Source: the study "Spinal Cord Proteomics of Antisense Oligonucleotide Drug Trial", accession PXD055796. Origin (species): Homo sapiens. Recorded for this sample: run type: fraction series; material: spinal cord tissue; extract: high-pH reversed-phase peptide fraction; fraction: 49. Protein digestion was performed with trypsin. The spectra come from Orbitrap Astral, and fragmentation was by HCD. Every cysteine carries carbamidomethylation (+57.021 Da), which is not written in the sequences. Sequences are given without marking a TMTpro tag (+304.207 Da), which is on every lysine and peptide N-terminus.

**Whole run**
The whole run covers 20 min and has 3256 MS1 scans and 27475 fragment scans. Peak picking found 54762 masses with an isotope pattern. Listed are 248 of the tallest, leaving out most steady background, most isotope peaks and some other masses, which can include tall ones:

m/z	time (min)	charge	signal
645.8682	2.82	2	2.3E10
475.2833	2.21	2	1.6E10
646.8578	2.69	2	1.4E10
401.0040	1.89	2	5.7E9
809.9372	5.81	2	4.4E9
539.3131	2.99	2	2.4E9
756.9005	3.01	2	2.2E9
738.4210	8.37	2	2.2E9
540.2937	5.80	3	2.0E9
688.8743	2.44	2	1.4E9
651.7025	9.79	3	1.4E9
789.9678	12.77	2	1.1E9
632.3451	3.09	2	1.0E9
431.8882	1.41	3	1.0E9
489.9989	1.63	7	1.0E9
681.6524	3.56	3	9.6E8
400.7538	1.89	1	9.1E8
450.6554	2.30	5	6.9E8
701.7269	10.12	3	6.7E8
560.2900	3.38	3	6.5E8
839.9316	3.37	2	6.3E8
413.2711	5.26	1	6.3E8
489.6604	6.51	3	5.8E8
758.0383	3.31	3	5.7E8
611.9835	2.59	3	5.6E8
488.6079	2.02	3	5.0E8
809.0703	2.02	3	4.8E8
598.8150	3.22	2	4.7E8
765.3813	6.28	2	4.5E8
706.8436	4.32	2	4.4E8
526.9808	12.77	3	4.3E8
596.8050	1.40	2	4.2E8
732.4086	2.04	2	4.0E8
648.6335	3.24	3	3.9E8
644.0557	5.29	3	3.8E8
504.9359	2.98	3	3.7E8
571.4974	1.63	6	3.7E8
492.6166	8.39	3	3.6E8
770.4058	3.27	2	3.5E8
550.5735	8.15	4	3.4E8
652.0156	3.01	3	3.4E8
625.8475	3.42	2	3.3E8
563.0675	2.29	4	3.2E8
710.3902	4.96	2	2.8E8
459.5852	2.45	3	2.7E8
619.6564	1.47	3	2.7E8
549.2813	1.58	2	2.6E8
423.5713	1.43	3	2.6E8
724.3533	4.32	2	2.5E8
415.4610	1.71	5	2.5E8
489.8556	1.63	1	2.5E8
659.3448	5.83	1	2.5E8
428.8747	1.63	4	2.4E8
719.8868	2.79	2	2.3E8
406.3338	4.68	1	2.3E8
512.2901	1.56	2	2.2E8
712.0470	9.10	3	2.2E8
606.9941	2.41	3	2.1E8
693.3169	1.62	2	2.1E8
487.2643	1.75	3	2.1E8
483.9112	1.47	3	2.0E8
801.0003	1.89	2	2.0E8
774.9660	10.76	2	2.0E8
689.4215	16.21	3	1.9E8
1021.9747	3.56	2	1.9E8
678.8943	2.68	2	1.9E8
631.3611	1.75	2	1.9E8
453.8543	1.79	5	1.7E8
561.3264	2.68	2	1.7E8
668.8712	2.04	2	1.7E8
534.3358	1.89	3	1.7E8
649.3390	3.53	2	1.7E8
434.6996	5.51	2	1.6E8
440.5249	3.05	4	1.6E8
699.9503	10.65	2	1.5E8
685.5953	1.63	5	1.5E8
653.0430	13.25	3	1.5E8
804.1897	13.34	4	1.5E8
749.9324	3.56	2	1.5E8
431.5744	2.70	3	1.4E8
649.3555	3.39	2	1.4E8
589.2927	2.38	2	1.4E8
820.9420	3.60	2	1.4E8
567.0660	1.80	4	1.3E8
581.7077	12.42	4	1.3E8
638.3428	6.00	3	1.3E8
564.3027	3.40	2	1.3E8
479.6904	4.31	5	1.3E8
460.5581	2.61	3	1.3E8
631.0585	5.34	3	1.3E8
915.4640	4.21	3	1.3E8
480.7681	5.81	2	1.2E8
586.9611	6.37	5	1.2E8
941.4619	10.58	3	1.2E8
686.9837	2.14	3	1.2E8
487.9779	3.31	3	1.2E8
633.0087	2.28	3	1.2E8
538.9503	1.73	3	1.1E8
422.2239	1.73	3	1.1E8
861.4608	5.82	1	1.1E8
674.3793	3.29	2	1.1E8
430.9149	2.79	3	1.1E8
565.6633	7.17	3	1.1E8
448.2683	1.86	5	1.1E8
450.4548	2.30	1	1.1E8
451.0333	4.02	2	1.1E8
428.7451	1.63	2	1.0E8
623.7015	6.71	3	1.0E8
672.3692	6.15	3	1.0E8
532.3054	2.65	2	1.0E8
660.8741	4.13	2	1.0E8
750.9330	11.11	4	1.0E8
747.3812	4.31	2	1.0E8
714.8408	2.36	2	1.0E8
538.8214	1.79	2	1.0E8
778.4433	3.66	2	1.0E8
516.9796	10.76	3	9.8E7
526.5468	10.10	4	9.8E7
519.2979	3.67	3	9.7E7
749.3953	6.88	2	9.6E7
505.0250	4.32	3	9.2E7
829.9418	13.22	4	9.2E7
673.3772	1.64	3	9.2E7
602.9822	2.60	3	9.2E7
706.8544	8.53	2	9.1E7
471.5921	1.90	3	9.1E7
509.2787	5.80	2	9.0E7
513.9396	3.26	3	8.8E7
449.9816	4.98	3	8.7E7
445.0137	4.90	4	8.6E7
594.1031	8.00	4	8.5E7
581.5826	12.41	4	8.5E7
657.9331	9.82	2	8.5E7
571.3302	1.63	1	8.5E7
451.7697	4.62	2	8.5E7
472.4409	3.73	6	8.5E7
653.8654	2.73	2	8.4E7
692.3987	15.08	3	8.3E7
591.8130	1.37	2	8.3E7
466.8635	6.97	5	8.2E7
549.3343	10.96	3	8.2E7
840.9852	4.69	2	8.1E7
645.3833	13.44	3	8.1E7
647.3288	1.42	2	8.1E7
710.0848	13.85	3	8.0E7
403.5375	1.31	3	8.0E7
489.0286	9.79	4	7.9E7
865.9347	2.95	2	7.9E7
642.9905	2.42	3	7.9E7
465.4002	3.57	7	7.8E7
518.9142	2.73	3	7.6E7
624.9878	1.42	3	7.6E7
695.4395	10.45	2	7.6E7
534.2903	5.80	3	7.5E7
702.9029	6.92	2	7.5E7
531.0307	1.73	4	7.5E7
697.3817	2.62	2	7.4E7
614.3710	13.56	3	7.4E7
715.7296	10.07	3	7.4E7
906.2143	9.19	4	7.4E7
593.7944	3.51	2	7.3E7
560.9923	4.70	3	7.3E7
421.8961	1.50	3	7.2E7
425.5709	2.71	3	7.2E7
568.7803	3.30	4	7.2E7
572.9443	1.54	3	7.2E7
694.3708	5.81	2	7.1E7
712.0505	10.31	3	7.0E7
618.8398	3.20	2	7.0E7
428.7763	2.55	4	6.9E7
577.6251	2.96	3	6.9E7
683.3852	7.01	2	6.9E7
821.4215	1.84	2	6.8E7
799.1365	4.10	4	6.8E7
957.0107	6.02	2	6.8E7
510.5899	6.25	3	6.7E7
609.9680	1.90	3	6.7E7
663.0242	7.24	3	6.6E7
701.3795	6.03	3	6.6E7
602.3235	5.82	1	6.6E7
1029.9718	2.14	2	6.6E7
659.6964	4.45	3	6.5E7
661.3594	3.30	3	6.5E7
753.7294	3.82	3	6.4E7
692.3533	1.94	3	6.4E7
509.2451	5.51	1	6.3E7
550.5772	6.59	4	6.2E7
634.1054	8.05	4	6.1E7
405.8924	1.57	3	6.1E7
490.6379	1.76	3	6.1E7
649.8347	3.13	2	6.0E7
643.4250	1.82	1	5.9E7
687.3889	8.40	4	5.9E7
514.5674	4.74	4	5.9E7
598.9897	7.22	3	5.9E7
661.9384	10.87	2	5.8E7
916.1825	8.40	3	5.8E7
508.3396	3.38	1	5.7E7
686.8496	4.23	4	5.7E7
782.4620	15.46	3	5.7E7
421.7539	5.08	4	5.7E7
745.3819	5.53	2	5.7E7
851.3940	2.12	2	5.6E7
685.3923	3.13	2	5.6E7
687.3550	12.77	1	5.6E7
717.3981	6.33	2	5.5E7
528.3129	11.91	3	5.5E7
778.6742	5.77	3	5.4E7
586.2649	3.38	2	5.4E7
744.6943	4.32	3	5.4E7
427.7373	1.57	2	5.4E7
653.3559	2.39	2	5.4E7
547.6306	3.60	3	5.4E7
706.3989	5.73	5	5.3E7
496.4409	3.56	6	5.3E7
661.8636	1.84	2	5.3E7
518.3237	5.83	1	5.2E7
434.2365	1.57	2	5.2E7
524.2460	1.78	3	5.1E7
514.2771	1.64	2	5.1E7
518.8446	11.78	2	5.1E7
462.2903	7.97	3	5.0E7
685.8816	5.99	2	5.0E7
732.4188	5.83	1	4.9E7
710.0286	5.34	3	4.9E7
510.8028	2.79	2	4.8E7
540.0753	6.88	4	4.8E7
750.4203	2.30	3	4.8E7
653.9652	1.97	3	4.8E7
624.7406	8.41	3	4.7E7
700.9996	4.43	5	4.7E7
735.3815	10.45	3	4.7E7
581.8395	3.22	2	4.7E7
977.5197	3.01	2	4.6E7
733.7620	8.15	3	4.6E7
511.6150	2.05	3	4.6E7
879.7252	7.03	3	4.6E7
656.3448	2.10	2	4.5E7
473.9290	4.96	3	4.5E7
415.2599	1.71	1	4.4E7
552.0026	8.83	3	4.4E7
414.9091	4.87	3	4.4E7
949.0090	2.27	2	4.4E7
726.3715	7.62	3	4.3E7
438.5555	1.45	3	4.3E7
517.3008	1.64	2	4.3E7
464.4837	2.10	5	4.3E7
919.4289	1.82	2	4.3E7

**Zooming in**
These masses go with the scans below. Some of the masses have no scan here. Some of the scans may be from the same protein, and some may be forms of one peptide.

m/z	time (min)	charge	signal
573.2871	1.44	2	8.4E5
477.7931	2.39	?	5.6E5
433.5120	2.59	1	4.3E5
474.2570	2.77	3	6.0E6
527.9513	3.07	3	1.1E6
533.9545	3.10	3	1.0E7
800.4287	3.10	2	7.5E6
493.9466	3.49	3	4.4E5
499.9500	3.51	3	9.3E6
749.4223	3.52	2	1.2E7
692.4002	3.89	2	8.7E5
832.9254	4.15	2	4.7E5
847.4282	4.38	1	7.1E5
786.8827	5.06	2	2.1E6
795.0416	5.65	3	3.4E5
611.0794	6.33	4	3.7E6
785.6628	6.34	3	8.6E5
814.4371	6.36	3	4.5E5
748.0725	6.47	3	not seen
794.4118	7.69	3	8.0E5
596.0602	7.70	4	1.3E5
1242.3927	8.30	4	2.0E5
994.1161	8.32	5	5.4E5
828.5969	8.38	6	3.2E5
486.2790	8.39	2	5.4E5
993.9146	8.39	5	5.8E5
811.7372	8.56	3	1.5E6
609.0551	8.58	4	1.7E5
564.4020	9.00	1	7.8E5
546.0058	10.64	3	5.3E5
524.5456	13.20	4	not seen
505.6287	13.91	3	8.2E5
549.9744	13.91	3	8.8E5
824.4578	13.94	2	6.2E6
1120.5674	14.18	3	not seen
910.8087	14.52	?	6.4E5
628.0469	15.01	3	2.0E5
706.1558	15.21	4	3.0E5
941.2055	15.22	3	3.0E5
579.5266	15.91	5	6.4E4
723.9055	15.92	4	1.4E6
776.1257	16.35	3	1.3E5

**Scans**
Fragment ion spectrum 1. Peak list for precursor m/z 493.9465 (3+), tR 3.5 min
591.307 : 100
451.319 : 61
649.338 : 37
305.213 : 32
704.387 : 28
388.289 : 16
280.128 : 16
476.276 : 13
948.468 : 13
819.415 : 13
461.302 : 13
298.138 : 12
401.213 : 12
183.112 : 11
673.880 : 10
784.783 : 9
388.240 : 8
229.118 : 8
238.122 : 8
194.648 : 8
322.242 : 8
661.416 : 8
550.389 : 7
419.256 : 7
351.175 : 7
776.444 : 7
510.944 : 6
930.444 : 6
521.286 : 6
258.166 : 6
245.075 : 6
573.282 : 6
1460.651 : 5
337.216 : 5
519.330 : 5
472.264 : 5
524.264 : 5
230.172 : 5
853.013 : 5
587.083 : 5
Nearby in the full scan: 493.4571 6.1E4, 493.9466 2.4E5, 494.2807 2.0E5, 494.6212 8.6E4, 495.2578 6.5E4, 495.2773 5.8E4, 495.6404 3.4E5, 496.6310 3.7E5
Assigned peaks: 591.307 = b3, 451.319 = y1, 305.213 = intact tag, 704.387 = b4, 476.276 = b2, 819.415 = b5, 229.118 = internal DL, 661.416 = y3, 550.389 = y2, 419.256 = b1, 776.444 = y4, 930.444 = b6
Proposed sequence: NGDLDE[Dehydrated]VK
Assignment confidence: strong, 85%
Source protein: Myotrophin (MTPN, P58546)

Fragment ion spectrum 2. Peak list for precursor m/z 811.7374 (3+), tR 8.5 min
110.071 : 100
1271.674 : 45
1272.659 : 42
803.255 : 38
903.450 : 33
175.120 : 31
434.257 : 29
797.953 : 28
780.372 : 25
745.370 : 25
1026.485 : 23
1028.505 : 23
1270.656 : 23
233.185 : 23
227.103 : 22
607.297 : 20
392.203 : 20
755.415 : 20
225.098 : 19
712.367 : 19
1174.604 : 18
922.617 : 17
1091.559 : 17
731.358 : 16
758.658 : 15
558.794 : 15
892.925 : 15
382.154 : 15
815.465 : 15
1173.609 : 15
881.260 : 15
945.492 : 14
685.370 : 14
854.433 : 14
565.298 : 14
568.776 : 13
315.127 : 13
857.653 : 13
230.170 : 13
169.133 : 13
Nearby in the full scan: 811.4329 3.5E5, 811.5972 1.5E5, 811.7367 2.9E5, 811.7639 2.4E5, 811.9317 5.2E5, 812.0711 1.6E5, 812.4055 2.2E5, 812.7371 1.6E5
Assigned peaks: 110.071 = H immonium, 175.120 = y1, 434.257 = b1, 1026.485 = b6, 1270.656 = y11, 712.367 = b3, 1174.604 = y10 M+1, 892.925 = b13-18(2+), 1173.609 = y10, 945.492 = y8, 565.298 = b2, 315.127 = internal AQD
Proposed sequence: EMFAQDHPEVNSLEEVVR
Assignment confidence: strong, 90%
Source protein: NADP-dependent malic enzyme, mitochondrial (ME3, Q16798)

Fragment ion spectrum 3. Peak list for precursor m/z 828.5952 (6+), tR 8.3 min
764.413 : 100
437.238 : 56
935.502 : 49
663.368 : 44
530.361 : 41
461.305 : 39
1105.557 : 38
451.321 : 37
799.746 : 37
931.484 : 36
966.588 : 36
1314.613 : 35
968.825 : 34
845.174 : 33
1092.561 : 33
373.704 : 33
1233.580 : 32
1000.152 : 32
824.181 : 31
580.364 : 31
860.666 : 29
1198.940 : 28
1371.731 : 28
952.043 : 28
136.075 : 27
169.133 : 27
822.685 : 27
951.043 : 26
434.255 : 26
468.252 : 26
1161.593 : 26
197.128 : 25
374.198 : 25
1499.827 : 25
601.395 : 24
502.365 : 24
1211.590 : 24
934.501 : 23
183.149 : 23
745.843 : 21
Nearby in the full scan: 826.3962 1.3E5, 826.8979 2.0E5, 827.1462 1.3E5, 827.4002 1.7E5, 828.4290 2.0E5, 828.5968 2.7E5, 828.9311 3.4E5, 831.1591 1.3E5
Assigned peaks: 764.413 = b4, 437.238 = internal PPIE, 935.502 = y5, 663.368 = b3, 451.321 = y1, 966.588 = internal PKPPIE, 580.364 = y2, 1198.940 = b24(3+), 1371.731 = y9, 951.043 = y11(2+), 434.255 = b1, 468.252 = y5(2+), 1161.593 = b15(2+), 601.395 = internal APK
Proposed sequence: ETQTPVMAQPKEDEEEDDDVVAPKPPIEPEEEK picked at isotope +1
Assignment confidence: strong, 85%
Source protein: Cytoplasmic dynein 1 intermediate chain 2 (DYNC1I2, Q13409)

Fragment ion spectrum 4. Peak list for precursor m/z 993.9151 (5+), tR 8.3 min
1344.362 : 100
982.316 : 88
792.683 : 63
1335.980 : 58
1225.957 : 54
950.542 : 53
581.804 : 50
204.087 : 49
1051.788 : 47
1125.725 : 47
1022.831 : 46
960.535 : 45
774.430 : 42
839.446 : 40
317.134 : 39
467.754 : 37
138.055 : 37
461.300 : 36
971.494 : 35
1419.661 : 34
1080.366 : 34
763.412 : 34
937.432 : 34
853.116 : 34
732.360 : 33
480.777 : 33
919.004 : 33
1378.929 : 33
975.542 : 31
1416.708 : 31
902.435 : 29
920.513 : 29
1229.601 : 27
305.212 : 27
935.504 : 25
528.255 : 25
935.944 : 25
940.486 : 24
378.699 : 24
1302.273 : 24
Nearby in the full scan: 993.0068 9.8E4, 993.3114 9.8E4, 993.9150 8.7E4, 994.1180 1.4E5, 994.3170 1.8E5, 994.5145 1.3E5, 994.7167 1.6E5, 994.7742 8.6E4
Assigned peaks: 1344.362 = b28(3+), 1225.957 = y24(3+), 960.535 = b6, 305.212 = intact tag, 935.504 = y5
Proposed sequence: ETQTPVMAQPKEDEEEDDDVVAPKPPIEPEEEK
Assignment confidence: weak, 60%
Source protein: Cytoplasmic dynein 1 intermediate chain 2 (DYNC1I2, Q13409), if the peptide is right

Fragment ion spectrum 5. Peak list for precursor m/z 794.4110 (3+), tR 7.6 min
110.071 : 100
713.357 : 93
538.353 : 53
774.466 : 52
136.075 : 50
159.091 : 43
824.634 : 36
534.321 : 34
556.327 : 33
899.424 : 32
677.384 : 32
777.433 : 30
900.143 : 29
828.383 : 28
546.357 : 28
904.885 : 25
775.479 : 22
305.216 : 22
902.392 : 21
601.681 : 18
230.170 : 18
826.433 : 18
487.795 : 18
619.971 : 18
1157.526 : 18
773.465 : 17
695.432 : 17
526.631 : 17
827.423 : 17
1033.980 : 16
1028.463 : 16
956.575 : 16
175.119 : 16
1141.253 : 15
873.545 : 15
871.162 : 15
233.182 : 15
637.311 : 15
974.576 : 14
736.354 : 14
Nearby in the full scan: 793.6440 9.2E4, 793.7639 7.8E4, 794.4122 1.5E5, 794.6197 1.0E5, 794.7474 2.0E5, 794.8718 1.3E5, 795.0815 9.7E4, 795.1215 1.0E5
Assigned peaks: 110.071 = H immonium, 713.357 = y7, 774.466 = b5, 556.327 = b8(2+), 899.424 = y9, 677.384 = b10(2+), 777.433 = b12(2+), 828.383 = y8, 546.357 = b3, 305.216 = intact tag, 1157.526 = y11, 1028.463 = y10, 956.575 = b7-18, 175.119 = y1, 873.545 = b6, 974.576 = b7
Proposed sequence: VAAIDVTHLEEADGGPEPTR
Assignment confidence: very strong, 99%
Source protein: Calcium/calmodulin-dependent protein kinase kinase 1 (CAMKK1, Q8N5S9)

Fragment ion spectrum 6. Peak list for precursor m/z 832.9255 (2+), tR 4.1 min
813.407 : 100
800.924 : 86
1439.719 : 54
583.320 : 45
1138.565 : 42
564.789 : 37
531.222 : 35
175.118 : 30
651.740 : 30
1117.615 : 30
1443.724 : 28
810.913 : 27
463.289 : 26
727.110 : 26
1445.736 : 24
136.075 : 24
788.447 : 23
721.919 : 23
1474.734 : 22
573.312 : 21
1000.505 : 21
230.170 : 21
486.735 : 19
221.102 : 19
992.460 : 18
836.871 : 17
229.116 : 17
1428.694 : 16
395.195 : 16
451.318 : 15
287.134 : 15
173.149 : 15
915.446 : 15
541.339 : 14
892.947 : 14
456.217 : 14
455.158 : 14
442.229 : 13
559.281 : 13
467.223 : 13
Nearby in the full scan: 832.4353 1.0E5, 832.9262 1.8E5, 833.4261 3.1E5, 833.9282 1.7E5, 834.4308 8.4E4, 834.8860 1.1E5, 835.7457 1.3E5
Assigned peaks: 813.407 = y7-64, 800.924 = p-64(2+), 583.320 = y5-64, 531.222 = y4-17, 175.118 = y1, 1117.615 = b8, 463.289 = b2, 788.447 = b5, 287.134 = y2-17
Proposed sequence: GTPLDTEVPM[Oxidation]ER
Assignment confidence: strong, 90%
Source protein: Pyruvate carboxylase, mitochondrial (PC, P11498)

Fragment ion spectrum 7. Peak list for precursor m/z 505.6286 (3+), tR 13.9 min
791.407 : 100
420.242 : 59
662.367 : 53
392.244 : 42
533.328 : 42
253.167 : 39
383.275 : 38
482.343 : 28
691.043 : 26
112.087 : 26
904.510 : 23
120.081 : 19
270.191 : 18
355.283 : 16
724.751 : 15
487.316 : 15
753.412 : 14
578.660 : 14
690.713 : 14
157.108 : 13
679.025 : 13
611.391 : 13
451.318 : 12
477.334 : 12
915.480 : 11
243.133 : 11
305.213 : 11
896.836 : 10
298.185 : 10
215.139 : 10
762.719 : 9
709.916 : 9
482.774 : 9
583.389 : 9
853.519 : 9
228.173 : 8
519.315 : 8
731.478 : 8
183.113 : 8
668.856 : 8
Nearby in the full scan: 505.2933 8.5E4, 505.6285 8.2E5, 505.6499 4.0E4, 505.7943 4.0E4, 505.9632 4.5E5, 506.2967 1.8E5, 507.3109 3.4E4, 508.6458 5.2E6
Assigned peaks: none made
Proposed sequence: none found

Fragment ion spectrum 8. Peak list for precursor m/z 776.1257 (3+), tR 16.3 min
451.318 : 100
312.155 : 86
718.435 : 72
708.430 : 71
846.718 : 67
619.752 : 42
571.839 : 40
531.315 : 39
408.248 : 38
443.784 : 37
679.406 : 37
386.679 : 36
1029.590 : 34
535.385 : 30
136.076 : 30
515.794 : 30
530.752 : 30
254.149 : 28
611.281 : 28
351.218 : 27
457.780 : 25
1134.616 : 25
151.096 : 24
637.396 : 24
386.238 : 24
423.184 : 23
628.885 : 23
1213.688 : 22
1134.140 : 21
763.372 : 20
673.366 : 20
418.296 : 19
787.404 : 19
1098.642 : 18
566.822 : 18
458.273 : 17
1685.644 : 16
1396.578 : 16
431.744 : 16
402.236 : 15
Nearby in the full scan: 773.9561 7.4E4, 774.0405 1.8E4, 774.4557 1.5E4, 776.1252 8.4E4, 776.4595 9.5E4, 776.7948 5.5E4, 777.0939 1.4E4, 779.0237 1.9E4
Assigned peaks: 451.318 = y1, 312.155 = internal PVD, 718.435 = b4, 708.430 = y3, 1029.590 = b7, 136.076 = Y immonium, 637.396 = y2, 418.296 = b1
Proposed sequence: IVSNPVDILTYVAWK
Assignment confidence: strong, 90%
Source protein: L-lactate dehydrogenase A chain (LDHA, P00338) (or a close relative)

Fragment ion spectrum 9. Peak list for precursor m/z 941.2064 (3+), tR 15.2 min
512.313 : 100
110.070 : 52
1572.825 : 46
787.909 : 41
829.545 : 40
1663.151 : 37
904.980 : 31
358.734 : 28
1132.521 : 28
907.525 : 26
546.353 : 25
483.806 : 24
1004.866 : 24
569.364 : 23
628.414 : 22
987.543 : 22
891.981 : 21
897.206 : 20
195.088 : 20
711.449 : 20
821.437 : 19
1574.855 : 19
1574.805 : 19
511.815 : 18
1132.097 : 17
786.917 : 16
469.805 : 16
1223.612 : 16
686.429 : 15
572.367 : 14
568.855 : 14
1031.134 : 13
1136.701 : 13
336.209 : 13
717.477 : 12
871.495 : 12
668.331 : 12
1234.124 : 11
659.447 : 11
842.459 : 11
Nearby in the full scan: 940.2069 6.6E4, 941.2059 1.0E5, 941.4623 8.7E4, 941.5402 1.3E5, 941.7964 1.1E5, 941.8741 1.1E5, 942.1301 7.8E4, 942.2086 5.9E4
Assigned peaks: 512.313 = b7(2+), 110.070 = H immonium, 1572.825 = y13, 829.545 = b5, 546.353 = b2, 483.806 = b6(2+), 628.414 = y5, 786.917 = y13(2+), 568.855 = b8(2+), 1136.701 = b8, 871.495 = y7, 659.447 = b3
Proposed sequence: LQLGIHGLIPPCFLSQDVQLLR
Assignment confidence: strong, 90%
Source protein: NADP-dependent malic enzyme, mitochondrial (ME3, Q16798)

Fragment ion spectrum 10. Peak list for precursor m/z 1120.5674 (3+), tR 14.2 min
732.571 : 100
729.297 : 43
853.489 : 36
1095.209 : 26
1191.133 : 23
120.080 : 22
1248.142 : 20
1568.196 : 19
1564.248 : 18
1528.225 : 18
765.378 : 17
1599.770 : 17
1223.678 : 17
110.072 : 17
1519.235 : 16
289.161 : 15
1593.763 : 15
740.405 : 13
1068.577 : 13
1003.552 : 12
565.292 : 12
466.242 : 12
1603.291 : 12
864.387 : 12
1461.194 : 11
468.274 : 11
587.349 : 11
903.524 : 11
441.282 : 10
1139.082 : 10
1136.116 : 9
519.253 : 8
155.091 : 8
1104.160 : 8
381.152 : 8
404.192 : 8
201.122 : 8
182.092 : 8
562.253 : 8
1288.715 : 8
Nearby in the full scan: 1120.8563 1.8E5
Assigned peaks: 289.161 = y2, 864.387 = b5, 1461.194 = y24-17(2+), 404.192 = y3, 562.253 = y5
Proposed sequence: DAEEDDSLANSSDLLKELLETGDNR picked at isotope +2
Assignment confidence: weak, 55%
Source protein: Proenkephalin-A (PENK, P01210), if the peptide is right

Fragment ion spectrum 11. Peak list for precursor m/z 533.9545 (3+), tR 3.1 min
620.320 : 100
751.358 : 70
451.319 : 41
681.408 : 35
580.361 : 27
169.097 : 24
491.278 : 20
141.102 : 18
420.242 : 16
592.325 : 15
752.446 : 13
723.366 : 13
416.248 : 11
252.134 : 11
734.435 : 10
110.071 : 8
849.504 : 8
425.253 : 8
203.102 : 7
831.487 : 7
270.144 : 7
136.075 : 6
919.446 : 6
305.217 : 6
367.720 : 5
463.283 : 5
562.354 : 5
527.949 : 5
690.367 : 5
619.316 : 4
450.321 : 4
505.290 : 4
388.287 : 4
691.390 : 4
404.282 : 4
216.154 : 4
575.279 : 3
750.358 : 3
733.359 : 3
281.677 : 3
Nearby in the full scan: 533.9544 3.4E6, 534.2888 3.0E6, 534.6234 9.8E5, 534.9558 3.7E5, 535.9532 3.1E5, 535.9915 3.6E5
Assigned peaks: 620.320 = b3, 751.358 = b4, 451.319 = y1, 681.408 = y3, 580.361 = y2, 169.097 = internal PA, 491.278 = b2, 141.102 = internal PA-28, 420.242 = b1, 592.325 = a3, 752.446 = y4, 723.366 = a4, 416.248 = y5-18(2+), 252.134 = internal PAT-18, 734.435 = y4-18, 849.504 = y5, 425.253 = y5(2+), 831.487 = y5-18, 270.144 = internal PAT, 919.446 = b6, 305.217 = intact tag, 367.720 = y4-18(2+), 463.283 = a2, 562.354 = y2-18, 527.949 = p-18(3+), 281.677 = y2-18(2+)
Proposed sequence: DAEMPATEK
Assignment confidence: very strong, 99%
Source protein: Filamin-A (FLNA, P21333)

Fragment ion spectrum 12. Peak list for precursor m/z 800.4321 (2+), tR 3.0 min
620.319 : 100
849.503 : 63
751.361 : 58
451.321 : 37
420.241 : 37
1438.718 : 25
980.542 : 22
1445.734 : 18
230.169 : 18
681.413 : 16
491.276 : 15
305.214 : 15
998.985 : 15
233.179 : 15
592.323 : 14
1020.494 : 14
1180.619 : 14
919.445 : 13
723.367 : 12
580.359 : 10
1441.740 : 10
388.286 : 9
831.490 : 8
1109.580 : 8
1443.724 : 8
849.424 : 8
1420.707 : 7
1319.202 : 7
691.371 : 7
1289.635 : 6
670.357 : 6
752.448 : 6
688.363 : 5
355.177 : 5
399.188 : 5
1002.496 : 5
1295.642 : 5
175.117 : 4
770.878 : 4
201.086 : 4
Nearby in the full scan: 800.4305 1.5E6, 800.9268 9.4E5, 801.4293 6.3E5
The same neutral mass as scan 11, at another charge and at about the same time. Recurring here: scan 11's b3, b4, b6, y1, y2, y3, y4 and y5.
Assigned peaks: 620.319 = b3, 849.503 = y5, 751.361 = b4, 451.321 = y1, 420.241 = b1, 980.542 = y6, 681.413 = y3, 491.276 = b2, 305.214 = intact tag, 592.323 = a3, 1020.494 = b7, 1180.619 = y8, 919.445 = b6, 723.367 = a4, 580.359 = y2, 831.490 = y5-18, 1109.580 = y7, 752.448 = y4, 399.188 = internal PATE, 1002.496 = b7-18, 201.086 = internal AE
Proposed sequence: DAEMPATEK
Assignment confidence: very strong, 99%
Source protein: Filamin-A (FLNA, P21333)

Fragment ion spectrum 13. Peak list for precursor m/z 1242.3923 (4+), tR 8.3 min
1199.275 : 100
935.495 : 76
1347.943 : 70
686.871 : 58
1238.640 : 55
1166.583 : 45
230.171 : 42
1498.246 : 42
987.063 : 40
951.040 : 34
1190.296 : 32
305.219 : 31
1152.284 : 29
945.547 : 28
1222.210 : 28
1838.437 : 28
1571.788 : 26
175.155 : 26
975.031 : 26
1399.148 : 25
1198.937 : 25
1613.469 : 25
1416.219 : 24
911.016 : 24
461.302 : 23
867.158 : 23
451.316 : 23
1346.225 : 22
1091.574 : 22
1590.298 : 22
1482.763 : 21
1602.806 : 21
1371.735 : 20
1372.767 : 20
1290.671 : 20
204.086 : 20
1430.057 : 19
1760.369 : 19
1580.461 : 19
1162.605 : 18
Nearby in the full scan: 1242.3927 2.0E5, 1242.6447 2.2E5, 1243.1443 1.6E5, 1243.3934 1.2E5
Assigned peaks: 1199.275 = b24(3+) M+1, 935.495 = y5, 951.040 = y11(2+), 1838.437 = y24(2+), 975.031 = b12(2+), 1198.937 = b24(3+), 451.316 = y1, 1091.574 = b7, 1371.735 = y9, 1290.671 = b9, 1162.605 = b8
Proposed sequence: ETQTPVMAQPKEDEEEDDDVVAPKPPIEPEEEK picked at isotope +1
Assignment confidence: strong, 90%
Source protein: Cytoplasmic dynein 1 intermediate chain 2 (DYNC1I2, Q13409)

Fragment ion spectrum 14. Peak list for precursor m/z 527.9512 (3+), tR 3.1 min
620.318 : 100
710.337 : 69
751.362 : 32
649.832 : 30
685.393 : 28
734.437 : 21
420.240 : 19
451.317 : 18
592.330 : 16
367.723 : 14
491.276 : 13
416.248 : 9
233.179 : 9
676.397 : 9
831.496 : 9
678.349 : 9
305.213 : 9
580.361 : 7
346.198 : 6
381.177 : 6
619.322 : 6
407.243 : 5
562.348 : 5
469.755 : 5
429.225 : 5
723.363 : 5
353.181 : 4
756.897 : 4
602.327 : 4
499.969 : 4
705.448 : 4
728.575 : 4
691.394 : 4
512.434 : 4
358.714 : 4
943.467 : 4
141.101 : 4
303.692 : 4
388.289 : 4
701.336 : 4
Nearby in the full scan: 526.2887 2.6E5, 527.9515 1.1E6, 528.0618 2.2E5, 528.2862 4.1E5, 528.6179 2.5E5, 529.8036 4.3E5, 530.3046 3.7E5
Against scan 11, the neutral mass is about 18.01 Da lighter. The peaks in common include that scan's b1, b2, b3, b4, y1 and y2. Moved by the same mass, divided by the ion's charge: that scan's y4 to 734.437, y5 to 831.496, y5(2+) to 416.248.
Assigned peaks: 620.318 = b3, 751.362 = b4, 734.437 = y4, 420.240 = b1, 451.317 = y1, 592.330 = a3, 367.723 = y4(2+), 491.276 = b2, 416.248 = y5(2+), 831.496 = y5, 305.213 = intact tag, 580.361 = y2, 381.177 = internal PAT[Dehydrated]E, 407.243 = y5-18(2+), 562.348 = y2-18, 723.363 = a4, 358.714 = y4-18(2+)
Proposed sequence: DAEMPAT[Dehydrated]EK
Assignment confidence: strong, 85%
Source protein: Filamin-A (FLNA, P21333)

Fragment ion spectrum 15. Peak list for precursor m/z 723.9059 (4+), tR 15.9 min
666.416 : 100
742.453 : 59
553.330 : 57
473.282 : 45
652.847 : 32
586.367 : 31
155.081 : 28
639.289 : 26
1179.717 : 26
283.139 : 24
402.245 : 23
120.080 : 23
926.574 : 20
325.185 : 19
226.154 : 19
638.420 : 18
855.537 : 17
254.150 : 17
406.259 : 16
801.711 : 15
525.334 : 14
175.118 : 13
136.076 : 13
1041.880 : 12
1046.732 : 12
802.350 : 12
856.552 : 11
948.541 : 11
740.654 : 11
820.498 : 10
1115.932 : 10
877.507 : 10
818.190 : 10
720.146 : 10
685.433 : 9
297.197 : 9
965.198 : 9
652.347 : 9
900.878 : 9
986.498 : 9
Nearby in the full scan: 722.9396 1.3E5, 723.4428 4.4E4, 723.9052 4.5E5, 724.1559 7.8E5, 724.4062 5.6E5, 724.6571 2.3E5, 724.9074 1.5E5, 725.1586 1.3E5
Assigned peaks: 666.416 = b3, 742.453 = y8, 553.330 = b2, 473.282 = y5, 586.367 = y6, 155.081 = internal PG, 1179.717 = y13, 283.139 = internal PGQ, 402.245 = y4, 120.080 = F immonium, 926.574 = y10, 325.185 = internal PGVA, 638.420 = a3, 855.537 = y9, 254.150 = internal PGV, 406.259 = b1, 525.334 = a2, 175.118 = y1, 136.076 = Y immonium, 948.541 = b6, 685.433 = y7
Proposed sequence: TFIPGQGNNAYVFPGVALGVIAGGIR
Assignment confidence: very strong, 99%
Source protein: NADP-dependent malic enzyme, mitochondrial (ME3, Q16798)

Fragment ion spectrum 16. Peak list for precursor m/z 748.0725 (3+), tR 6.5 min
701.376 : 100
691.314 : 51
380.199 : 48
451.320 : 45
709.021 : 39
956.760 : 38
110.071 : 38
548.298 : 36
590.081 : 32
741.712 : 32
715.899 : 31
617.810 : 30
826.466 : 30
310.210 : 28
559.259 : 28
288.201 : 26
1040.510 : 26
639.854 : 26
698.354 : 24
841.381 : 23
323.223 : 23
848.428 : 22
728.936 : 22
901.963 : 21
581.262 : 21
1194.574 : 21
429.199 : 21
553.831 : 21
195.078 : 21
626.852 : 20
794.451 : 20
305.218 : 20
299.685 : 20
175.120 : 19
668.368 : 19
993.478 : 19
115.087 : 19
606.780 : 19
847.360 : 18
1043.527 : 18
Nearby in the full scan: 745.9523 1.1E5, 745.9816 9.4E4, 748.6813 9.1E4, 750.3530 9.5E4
Assigned peaks: 451.320 = y1, 548.298 = b2, 794.451 = y4, 993.478 = b6
Proposed sequence: DQTQDTQLITVDEK
Assignment confidence: weak, 55%
Source protein: NADH dehydrogenase [ubiquinone] iron-sulfur protein 4, mitochondrial (NDUFS4, O43181), if the peptide is right

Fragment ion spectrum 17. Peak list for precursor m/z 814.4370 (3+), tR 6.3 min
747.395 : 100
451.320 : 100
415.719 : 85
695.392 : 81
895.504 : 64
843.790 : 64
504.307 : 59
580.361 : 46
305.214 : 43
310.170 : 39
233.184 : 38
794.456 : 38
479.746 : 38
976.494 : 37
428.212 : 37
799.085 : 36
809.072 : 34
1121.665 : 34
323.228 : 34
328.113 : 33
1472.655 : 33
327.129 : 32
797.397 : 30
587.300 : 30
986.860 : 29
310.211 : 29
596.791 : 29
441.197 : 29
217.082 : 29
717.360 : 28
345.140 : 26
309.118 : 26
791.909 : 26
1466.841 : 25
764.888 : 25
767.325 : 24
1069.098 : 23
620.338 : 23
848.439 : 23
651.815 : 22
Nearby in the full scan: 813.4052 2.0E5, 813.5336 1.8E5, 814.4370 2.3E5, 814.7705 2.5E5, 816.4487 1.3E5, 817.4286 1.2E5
Assigned peaks: 747.395 = b4, 451.320 = y1, 695.392 = y3, 895.504 = y5, 504.307 = b2, 580.361 = y2, 305.214 = intact tag, 794.456 = y4, 976.494 = b6, 1121.665 = y7, 327.129 = internal DQT-18, 345.140 = internal DQT, 848.439 = b5
Proposed sequence: AQDQTQDTQLITVDEK
Assignment confidence: very strong, 99%
Source protein: NADH dehydrogenase [ubiquinone] iron-sulfur protein 4, mitochondrial (NDUFS4, O43181)

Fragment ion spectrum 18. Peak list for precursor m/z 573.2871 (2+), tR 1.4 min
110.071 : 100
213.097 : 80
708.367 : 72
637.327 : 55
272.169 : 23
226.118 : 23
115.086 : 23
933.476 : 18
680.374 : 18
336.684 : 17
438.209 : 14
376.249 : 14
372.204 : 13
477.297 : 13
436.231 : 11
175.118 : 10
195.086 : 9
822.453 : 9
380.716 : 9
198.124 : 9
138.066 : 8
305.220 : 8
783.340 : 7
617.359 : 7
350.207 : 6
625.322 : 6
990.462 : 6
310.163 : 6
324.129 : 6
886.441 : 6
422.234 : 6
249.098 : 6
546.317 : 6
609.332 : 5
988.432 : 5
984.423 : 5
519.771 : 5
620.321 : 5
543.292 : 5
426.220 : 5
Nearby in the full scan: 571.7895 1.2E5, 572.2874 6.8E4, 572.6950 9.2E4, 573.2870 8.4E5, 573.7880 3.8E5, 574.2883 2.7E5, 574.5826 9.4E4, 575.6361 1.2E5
Assigned peaks: 110.071 = H immonium, 213.097 = y2, 708.367 = b4, 637.327 = b3, 226.118 = internal PQ, 933.476 = b6, 680.374 = a4, 438.209 = y4, 376.249 = b1, 477.297 = b2, 195.086 = y2-18, 198.124 = internal PQ-28, 324.129 = y3-17, 609.332 = a3
Proposed sequence: ATCAPQHG
Assignment confidence: strong, 95%
Source protein: Filamin-A (FLNA, P21333)

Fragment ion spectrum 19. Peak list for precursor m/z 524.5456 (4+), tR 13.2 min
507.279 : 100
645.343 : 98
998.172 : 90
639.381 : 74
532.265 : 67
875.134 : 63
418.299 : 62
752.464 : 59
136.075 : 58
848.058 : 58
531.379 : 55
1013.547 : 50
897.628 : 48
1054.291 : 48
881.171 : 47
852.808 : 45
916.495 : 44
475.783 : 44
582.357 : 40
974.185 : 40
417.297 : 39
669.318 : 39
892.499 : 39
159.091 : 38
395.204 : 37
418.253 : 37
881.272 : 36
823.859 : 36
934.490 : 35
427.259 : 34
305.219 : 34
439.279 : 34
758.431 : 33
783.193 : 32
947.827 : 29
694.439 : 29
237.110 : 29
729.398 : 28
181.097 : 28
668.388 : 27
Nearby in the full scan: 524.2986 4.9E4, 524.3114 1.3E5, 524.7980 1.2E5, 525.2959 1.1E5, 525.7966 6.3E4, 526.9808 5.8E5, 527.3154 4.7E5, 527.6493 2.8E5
Assigned peaks: 507.279 = y9(2+), 645.343 = y5, 532.265 = y4, 418.299 = b1, 136.075 = Y immonium, 531.379 = b2, 1013.547 = y9, 916.495 = y8, 159.091 = W immonium, 395.204 = y3, 758.431 = y6, 694.439 = b3
Proposed sequence: ILYTWTPGTLLHYGR
Assignment confidence: very strong, 99%
Source protein: Synaptojanin-1 (SYNJ1, O43426)

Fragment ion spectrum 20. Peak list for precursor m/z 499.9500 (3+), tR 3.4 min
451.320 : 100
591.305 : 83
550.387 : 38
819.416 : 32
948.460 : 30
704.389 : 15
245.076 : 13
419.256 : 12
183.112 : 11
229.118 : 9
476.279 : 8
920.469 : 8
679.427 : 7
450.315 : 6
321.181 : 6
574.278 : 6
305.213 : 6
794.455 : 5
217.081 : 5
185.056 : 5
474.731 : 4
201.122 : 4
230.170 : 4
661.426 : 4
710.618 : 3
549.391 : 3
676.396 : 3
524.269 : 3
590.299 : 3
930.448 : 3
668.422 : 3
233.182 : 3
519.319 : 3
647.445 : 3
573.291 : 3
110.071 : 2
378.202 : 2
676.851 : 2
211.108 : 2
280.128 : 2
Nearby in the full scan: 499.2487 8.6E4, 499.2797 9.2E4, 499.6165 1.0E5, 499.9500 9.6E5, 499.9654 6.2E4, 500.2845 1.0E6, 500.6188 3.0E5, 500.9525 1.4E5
Relative to scan 1, the neutral mass is about 18.01 Da heavier. The peaks in common include that scan's b1, b2, b3, b4, b5, y1 and y2. Moved by the same mass: that scan's b6 to 948.460, y3 to 679.427, y4 to 794.455.
Assigned peaks: 451.320 = y1, 591.305 = b3, 550.387 = y2, 819.416 = b5, 948.460 = b6, 704.389 = b4, 245.076 = internal DE, 419.256 = b1, 229.118 = internal DL, 476.279 = b2, 920.469 = a6, 679.427 = y3, 574.278 = b3-17, 305.213 = intact tag, 794.455 = y4, 217.081 = internal DE-28, 201.122 = internal DL-28, 661.426 = y3-18, 676.396 = a4, 930.448 = b6-18, 573.291 = b3-18
Proposed sequence: NGDLDEVK
Assignment confidence: very strong, 99%
Source protein: Myotrophin (MTPN, P58546)

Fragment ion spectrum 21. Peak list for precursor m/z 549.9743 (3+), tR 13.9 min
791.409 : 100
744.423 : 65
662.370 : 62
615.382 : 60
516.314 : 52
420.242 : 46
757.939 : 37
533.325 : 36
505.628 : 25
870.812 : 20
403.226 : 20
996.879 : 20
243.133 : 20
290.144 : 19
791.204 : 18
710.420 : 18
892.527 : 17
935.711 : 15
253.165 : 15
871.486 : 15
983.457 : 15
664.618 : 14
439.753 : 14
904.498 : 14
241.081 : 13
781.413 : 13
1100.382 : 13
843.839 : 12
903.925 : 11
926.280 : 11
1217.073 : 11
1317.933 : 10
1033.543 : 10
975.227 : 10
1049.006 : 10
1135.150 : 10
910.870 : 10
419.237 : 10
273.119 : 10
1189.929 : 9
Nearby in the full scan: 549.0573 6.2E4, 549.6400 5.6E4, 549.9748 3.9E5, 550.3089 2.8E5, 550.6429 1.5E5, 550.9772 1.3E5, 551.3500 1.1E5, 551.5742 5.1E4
Assigned peaks: 791.409 = b4, 744.423 = y6, 662.370 = b3, 615.382 = y5, 516.314 = y4, 420.242 = b1, 757.939 = b10(2+), 533.325 = b2, 403.226 = y3, 243.133 = internal LE, 290.144 = y2, 904.498 = b5, 1033.543 = b6, 273.119 = y2-17
Proposed sequence: DLEELEVILRD
Assignment confidence: very strong, 99%
Source protein: Regulator of microtubule dynamics protein 3 (RMDN3, Q96TC7)

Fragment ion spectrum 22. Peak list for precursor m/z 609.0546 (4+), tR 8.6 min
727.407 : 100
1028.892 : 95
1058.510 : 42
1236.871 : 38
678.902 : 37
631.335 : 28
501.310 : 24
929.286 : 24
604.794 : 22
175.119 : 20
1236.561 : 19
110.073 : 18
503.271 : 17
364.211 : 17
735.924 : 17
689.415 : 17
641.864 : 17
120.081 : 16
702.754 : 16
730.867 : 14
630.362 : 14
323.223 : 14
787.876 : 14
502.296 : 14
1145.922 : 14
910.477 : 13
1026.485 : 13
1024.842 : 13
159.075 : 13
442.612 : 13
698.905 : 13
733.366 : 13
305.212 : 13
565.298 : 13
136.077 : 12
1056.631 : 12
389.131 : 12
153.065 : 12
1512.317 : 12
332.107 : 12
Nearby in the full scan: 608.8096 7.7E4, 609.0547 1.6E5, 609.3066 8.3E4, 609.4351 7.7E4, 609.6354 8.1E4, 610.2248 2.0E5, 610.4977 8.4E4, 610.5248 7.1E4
Same neutral mass as scan 2, at another charge and at about the same time. Shared peaks include that scan's b2, b6 and y1.
Assigned peaks: 727.407 = y6-17, 631.335 = y5, 604.794 = p-17(4+), 175.119 = y1, 110.073 = H immonium, 120.081 = F immonium, 502.296 = y4, 1026.485 = b6, 305.212 = intact tag, 565.298 = b2
Proposed sequence: EMFAQDHPEVNSLEEVVR
Assignment confidence: strong, 90%
Source protein: NADP-dependent malic enzyme, mitochondrial (ME3, Q16798)

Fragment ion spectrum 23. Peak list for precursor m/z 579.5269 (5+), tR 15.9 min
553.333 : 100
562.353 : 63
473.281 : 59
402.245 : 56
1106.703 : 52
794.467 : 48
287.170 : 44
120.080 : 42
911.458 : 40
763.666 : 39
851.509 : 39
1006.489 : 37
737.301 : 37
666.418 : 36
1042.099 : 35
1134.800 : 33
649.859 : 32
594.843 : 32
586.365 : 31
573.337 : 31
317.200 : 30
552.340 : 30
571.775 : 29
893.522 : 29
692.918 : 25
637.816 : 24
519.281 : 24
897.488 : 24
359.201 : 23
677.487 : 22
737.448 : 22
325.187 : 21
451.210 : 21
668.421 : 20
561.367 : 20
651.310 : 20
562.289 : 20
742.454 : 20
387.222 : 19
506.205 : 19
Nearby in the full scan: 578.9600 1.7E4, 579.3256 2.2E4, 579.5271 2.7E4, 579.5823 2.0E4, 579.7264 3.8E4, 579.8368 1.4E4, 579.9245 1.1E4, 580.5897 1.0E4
Assigned peaks: 553.333 = b2, 473.281 = y5, 402.245 = y4, 120.080 = F immonium, 666.418 = b3, 586.365 = y6, 325.187 = internal PGVA, 742.454 = y8
Proposed sequence: TFIPGQGNNAYVFPGVALGVIAGGIR picked at isotope +1
Assignment confidence: weak, 60%
Source protein: NADP-dependent malic enzyme, mitochondrial (ME3, Q16798), if the peptide is right

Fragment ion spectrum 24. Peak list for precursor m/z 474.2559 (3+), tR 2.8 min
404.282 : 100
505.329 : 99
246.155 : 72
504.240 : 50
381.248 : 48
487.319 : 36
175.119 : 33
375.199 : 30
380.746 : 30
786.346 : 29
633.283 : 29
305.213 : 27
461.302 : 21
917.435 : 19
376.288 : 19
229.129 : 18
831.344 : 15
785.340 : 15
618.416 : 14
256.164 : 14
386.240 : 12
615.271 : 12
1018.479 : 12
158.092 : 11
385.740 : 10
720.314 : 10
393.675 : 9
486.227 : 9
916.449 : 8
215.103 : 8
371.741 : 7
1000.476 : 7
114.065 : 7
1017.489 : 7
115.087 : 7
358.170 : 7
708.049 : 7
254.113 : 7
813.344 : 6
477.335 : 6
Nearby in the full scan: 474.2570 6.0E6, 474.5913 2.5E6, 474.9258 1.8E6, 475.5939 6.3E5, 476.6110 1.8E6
Assigned peaks: none made
Proposed sequence: no confident match

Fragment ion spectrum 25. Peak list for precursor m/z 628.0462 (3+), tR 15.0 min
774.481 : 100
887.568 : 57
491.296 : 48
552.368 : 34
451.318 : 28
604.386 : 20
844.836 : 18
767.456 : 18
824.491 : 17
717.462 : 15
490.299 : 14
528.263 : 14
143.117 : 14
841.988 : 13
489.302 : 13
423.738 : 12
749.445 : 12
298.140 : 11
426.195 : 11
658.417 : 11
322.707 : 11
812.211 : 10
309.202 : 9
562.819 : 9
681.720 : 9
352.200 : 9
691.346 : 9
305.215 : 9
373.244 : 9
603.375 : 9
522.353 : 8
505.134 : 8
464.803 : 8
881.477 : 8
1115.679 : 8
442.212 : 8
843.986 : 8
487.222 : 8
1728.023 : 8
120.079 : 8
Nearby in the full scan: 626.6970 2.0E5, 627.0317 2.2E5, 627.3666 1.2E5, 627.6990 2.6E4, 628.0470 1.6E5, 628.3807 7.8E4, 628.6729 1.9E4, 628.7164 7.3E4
Assigned peaks: 774.481 = b4, 887.568 = b5, 491.296 = b1, 552.368 = y2, 451.318 = y1, 604.386 = b2, 767.456 = y4, 717.462 = b3, 749.445 = y4-18, 305.215 = intact tag, 1115.679 = b7
Proposed sequence: WLLGLLN[Deamidated]SQTK
Assignment confidence: strong, 90%
Source protein: Malonyl-CoA decarboxylase, mitochondrial (MLYCD, O95822)

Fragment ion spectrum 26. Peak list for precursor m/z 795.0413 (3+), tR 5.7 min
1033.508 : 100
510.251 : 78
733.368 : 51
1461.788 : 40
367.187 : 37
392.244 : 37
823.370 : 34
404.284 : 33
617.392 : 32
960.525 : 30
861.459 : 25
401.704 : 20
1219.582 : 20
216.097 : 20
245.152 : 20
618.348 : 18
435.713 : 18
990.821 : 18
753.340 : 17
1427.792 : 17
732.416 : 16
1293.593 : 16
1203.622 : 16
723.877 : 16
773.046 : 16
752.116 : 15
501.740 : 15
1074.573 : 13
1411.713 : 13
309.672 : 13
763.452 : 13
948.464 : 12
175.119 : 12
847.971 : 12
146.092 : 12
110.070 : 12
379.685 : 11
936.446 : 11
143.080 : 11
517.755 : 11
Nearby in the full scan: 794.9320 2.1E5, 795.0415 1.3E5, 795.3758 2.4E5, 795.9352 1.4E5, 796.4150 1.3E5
Assigned peaks: 1033.508 = y10, 733.368 = b4, 392.244 = b1, 823.370 = y8, 1219.582 = b9, 618.348 = b3, 1293.593 = y12, 948.464 = b6, 175.119 = y1, 936.446 = y9
Proposed sequence: SPEDSQAAEMPIGSMTASNR
Assignment confidence: very strong, 99%
Source protein: Zinc transporter ZIP12 (SLC39A12, Q504Y0)

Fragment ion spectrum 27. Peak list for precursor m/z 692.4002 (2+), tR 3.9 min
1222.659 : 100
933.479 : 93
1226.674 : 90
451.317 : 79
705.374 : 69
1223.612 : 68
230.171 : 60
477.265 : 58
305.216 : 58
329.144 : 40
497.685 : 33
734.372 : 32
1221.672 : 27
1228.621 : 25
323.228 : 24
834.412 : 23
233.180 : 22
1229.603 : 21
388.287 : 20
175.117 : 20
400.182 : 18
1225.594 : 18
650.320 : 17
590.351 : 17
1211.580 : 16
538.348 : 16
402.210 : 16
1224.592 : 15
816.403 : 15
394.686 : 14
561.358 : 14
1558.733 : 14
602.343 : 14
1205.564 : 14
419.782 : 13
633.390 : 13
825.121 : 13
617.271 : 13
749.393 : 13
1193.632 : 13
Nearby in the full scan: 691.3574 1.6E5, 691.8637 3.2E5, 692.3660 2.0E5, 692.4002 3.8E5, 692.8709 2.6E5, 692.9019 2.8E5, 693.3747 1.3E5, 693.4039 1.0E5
Compared with scan 20, this peptide measures about 114.04 Da lighter. Shared peaks include scan 20's y1. Shifted by that mass: scan 20's b3 to 477.265 (b2 here), b4 to 590.351 (b3 here), b5 to 705.374 (b4 here), b6 to 834.412 (b5 here).
Assigned peaks: 933.479 = b6, 451.317 = y1, 705.374 = b4, 477.265 = b2, 305.216 = intact tag, 834.412 = b5, 590.351 = b3, 816.403 = b5-18
Proposed sequence: GDLDEVK
Assignment confidence: strong, 95%
Source protein: Myotrophin (MTPN, P58546)

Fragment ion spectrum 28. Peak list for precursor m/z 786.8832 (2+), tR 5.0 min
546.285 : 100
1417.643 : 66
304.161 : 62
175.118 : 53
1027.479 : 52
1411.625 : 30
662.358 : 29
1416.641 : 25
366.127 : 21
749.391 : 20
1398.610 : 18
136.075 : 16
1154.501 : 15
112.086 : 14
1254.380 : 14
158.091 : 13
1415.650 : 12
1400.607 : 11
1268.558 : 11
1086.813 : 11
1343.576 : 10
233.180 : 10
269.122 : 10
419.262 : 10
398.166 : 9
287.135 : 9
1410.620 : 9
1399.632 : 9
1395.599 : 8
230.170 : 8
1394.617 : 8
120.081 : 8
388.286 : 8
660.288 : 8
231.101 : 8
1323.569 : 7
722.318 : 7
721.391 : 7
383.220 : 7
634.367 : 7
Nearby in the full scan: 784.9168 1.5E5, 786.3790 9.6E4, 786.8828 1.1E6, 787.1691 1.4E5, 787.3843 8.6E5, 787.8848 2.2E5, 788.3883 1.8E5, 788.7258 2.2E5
Assigned peaks: 546.285 = y4, 304.161 = y2, 175.118 = y1, 1027.479 = b6, 662.358 = b3, 366.127 = internal SYD, 749.391 = b4, 136.075 = Y immonium, 1154.501 = y9, 112.086 = R-17 immonium, 158.091 = y1-17, 419.262 = b1, 287.135 = y2-17, 721.391 = a4, 634.367 = a3
Proposed sequence: NGWSYDIEER
Assignment confidence: very strong, 99%
Source protein: NADH dehydrogenase [ubiquinone] iron-sulfur protein 4, mitochondrial (NDUFS4, O43181)

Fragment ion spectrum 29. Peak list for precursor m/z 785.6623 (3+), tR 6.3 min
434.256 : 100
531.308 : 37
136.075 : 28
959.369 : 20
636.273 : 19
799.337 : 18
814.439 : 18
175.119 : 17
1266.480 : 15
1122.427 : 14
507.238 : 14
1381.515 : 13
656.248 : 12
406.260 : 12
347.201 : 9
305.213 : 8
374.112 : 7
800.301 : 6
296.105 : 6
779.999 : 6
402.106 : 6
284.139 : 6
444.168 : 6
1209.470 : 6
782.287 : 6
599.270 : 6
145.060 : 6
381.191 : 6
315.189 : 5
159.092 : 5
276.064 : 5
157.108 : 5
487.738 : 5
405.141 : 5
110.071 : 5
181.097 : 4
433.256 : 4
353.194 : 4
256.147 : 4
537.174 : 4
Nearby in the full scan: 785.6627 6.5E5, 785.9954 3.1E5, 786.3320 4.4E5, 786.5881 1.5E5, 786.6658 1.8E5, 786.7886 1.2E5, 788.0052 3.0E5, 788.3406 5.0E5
Assigned peaks: 434.256 = b1, 531.308 = b2, 136.075 = Y immonium, 959.369 = y7, 636.273 = y5, 799.337 = y6, 814.439 = b4, 175.119 = y1, 1266.480 = y10, 1122.427 = y8, 507.238 = y4, 1381.515 = y11, 656.248 = internal PPWCD, 406.260 = a1, 347.201 = y3, 305.213 = intact tag, 779.999 = p-17(3+), 284.139 = internal PW, 444.168 = internal PWC, 1209.470 = y9, 145.060 = internal GS, 381.191 = internal PPW, 159.092 = W immonium, 276.064 = internal CD, 157.108 = y1-18
Proposed sequence: EPPWCDGSYCYECTAR
Assignment confidence: very strong, 99%
Source protein: Rabankyrin-5 (ANKFY1, Q9P2R3)

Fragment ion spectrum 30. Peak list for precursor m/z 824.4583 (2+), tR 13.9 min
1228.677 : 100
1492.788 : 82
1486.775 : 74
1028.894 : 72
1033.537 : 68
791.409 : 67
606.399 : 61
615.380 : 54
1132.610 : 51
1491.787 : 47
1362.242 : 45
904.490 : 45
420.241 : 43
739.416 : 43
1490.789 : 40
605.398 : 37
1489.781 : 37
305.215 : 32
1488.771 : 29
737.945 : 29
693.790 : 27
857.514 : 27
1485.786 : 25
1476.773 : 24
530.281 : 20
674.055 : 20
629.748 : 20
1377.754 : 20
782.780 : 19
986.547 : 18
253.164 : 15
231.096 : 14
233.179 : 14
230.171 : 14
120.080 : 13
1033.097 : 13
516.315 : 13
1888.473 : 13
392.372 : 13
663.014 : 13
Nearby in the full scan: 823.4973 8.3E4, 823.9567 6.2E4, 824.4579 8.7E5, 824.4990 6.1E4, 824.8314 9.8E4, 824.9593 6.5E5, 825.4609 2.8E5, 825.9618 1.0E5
Same neutral mass as scan 21, in a different charge state and at about the same time. The peaks in common include scan 21's b1, b4, b5, b6, y4 and y5.
Assigned peaks: 1228.677 = y10, 1033.537 = b6, 791.409 = b4, 615.380 = y5, 1132.610 = b7, 904.490 = b5, 420.241 = b1, 305.215 = intact tag, 857.514 = y7, 986.547 = y8, 516.315 = y4
Proposed sequence: DLEELEVILRD
Assignment confidence: very strong, 99%
Source protein: Regulator of microtubule dynamics protein 3 (RMDN3, Q96TC7)

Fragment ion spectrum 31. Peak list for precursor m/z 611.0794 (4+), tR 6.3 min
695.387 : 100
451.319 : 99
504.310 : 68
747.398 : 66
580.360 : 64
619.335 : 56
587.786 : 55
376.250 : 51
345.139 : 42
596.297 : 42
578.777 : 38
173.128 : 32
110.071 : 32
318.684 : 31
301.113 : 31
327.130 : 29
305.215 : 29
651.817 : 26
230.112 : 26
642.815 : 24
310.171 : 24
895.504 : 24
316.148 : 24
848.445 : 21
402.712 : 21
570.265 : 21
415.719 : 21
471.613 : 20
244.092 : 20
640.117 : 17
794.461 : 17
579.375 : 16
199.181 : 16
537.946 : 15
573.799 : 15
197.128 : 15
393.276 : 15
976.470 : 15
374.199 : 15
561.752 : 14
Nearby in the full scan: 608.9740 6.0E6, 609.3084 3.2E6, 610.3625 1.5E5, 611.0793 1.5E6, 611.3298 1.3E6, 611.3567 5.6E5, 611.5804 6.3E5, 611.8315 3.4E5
The same neutral mass as scan 17, in a different charge state and at about the same time. Shared peaks include scan 17's b2, b4, b5, y1, y2, y3, y4 and y5.
Assigned peaks: 695.387 = y3, 451.319 = y1, 504.310 = b2, 747.398 = b4, 580.360 = y2, 619.335 = b3, 376.250 = b1, 345.139 = internal DQT, 327.130 = internal DQT-18, 305.215 = intact tag, 230.112 = internal QT, 895.504 = y5, 316.148 = internal TVD, 848.445 = b5, 244.092 = internal QD, 794.461 = y4
Proposed sequence: AQDQTQDTQLITVDEK
Assignment confidence: very strong, 99%
Source protein: NADH dehydrogenase [ubiquinone] iron-sulfur protein 4, mitochondrial (NDUFS4, O43181)

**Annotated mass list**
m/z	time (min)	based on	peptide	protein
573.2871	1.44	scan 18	ATCAPQHG	FLNA
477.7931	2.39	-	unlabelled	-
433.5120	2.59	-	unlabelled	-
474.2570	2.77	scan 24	unlabelled	-
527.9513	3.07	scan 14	DAEMPAT[Dehydrated]EK	FLNA
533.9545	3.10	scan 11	DAEMPATEK	FLNA
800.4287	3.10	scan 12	DAEMPATEK	FLNA
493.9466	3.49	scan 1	NGDLDE[Dehydrated]VK	MTPN
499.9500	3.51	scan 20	NGDLDEVK	MTPN
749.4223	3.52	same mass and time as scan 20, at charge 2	NGDLDEVK	MTPN
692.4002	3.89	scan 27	GDLDEVK	MTPN
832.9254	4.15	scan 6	GTPLDTEVPM[Oxidation]ER	PC
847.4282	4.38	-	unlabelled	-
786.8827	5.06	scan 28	NGWSYDIEER	NDUFS4
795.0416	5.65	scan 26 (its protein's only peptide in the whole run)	SPEDSQAAEMPIGSMTASNR	SLC39A12 (rests on one peptide)
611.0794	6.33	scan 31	AQDQTQDTQLITVDEK	NDUFS4
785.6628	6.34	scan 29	EPPWCDGSYCYECTAR	ANKFY1
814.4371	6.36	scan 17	AQDQTQDTQLITVDEK	NDUFS4
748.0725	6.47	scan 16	DQTQDTQLITVDEK (uncertain)	NDUFS4, if the peptide is right
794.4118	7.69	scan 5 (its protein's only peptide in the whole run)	VAAIDVTHLEEADGGPEPTR	CAMKK1 (rests on one peptide)
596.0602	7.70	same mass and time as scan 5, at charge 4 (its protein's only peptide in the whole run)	VAAIDVTHLEEADGGPEPTR	CAMKK1 (rests on one peptide)
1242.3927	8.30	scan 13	ETQTPVMAQPKEDEEEDDDVVAPKPPIEPEEEK picked at isotope +1	DYNC1I2
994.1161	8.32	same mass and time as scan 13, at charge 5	ETQTPVMAQPKEDEEEDDDVVAPKPPIEPEEEK picked at isotope +1	DYNC1I2
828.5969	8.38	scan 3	ETQTPVMAQPKEDEEEDDDVVAPKPPIEPEEEK picked at isotope +1	DYNC1I2
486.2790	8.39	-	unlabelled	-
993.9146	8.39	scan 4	ETQTPVMAQPKEDEEEDDDVVAPKPPIEPEEEK (uncertain)	DYNC1I2, if the peptide is right
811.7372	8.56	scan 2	EMFAQDHPEVNSLEEVVR	ME3
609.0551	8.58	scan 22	EMFAQDHPEVNSLEEVVR	ME3
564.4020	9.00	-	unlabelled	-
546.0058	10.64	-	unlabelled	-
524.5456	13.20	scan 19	ILYTWTPGTLLHYGR	SYNJ1
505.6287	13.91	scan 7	unlabelled	-
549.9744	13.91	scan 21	DLEELEVILRD	RMDN3
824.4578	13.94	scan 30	DLEELEVILRD	RMDN3
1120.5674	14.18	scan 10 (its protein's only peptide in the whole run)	DAEEDDSLANSSDLLKELLETGDNR picked at isotope +2 (uncertain)	PENK, if the peptide is right (rests on one peptide)
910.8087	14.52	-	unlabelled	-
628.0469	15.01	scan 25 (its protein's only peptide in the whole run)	WLLGLLN[Deamidated]SQTK	MLYCD (rests on one peptide)
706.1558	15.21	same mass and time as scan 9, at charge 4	LQLGIHGLIPPCFLSQDVQLLR	ME3
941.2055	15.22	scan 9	LQLGIHGLIPPCFLSQDVQLLR	ME3
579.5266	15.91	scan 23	TFIPGQGNNAYVFPGVALGVIAGGIR picked at isotope +1 (uncertain)	ME3, if the peptide is right
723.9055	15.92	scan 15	TFIPGQGNNAYVFPGVALGVIAGGIR	ME3
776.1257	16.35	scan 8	IVSNPVDILTYVAWK	LDHA (or a close relative)

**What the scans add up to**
- Scans 1, 20 and 27: 2 peptides of Myotrophin (MTPN, P58546). These scans cover residues 12-19 of its 118 residues.
- Scans 2, 9, 15 and 22: 3 peptides of NADP-dependent malic enzyme, mitochondrial (ME3, Q16798). These scans cover residues 71-92, 387-404 and 481-506 of its 604 residues. Scan 23 may belong here too.
- Scans 11, 12, 14 and 18: 2 peptides of Filamin-A (FLNA, P21333). These scans cover residues 25-33 and 2541-2548 of its 2647 residues.
- Scans 17, 28 and 31: 2 peptides of NADH dehydrogenase [ubiquinone] iron-sulfur protein 4, mitochondrial (NDUFS4, O43181). These scans cover residues 43-58 and 141-150 of its 175 residues. Scan 16 may belong here too.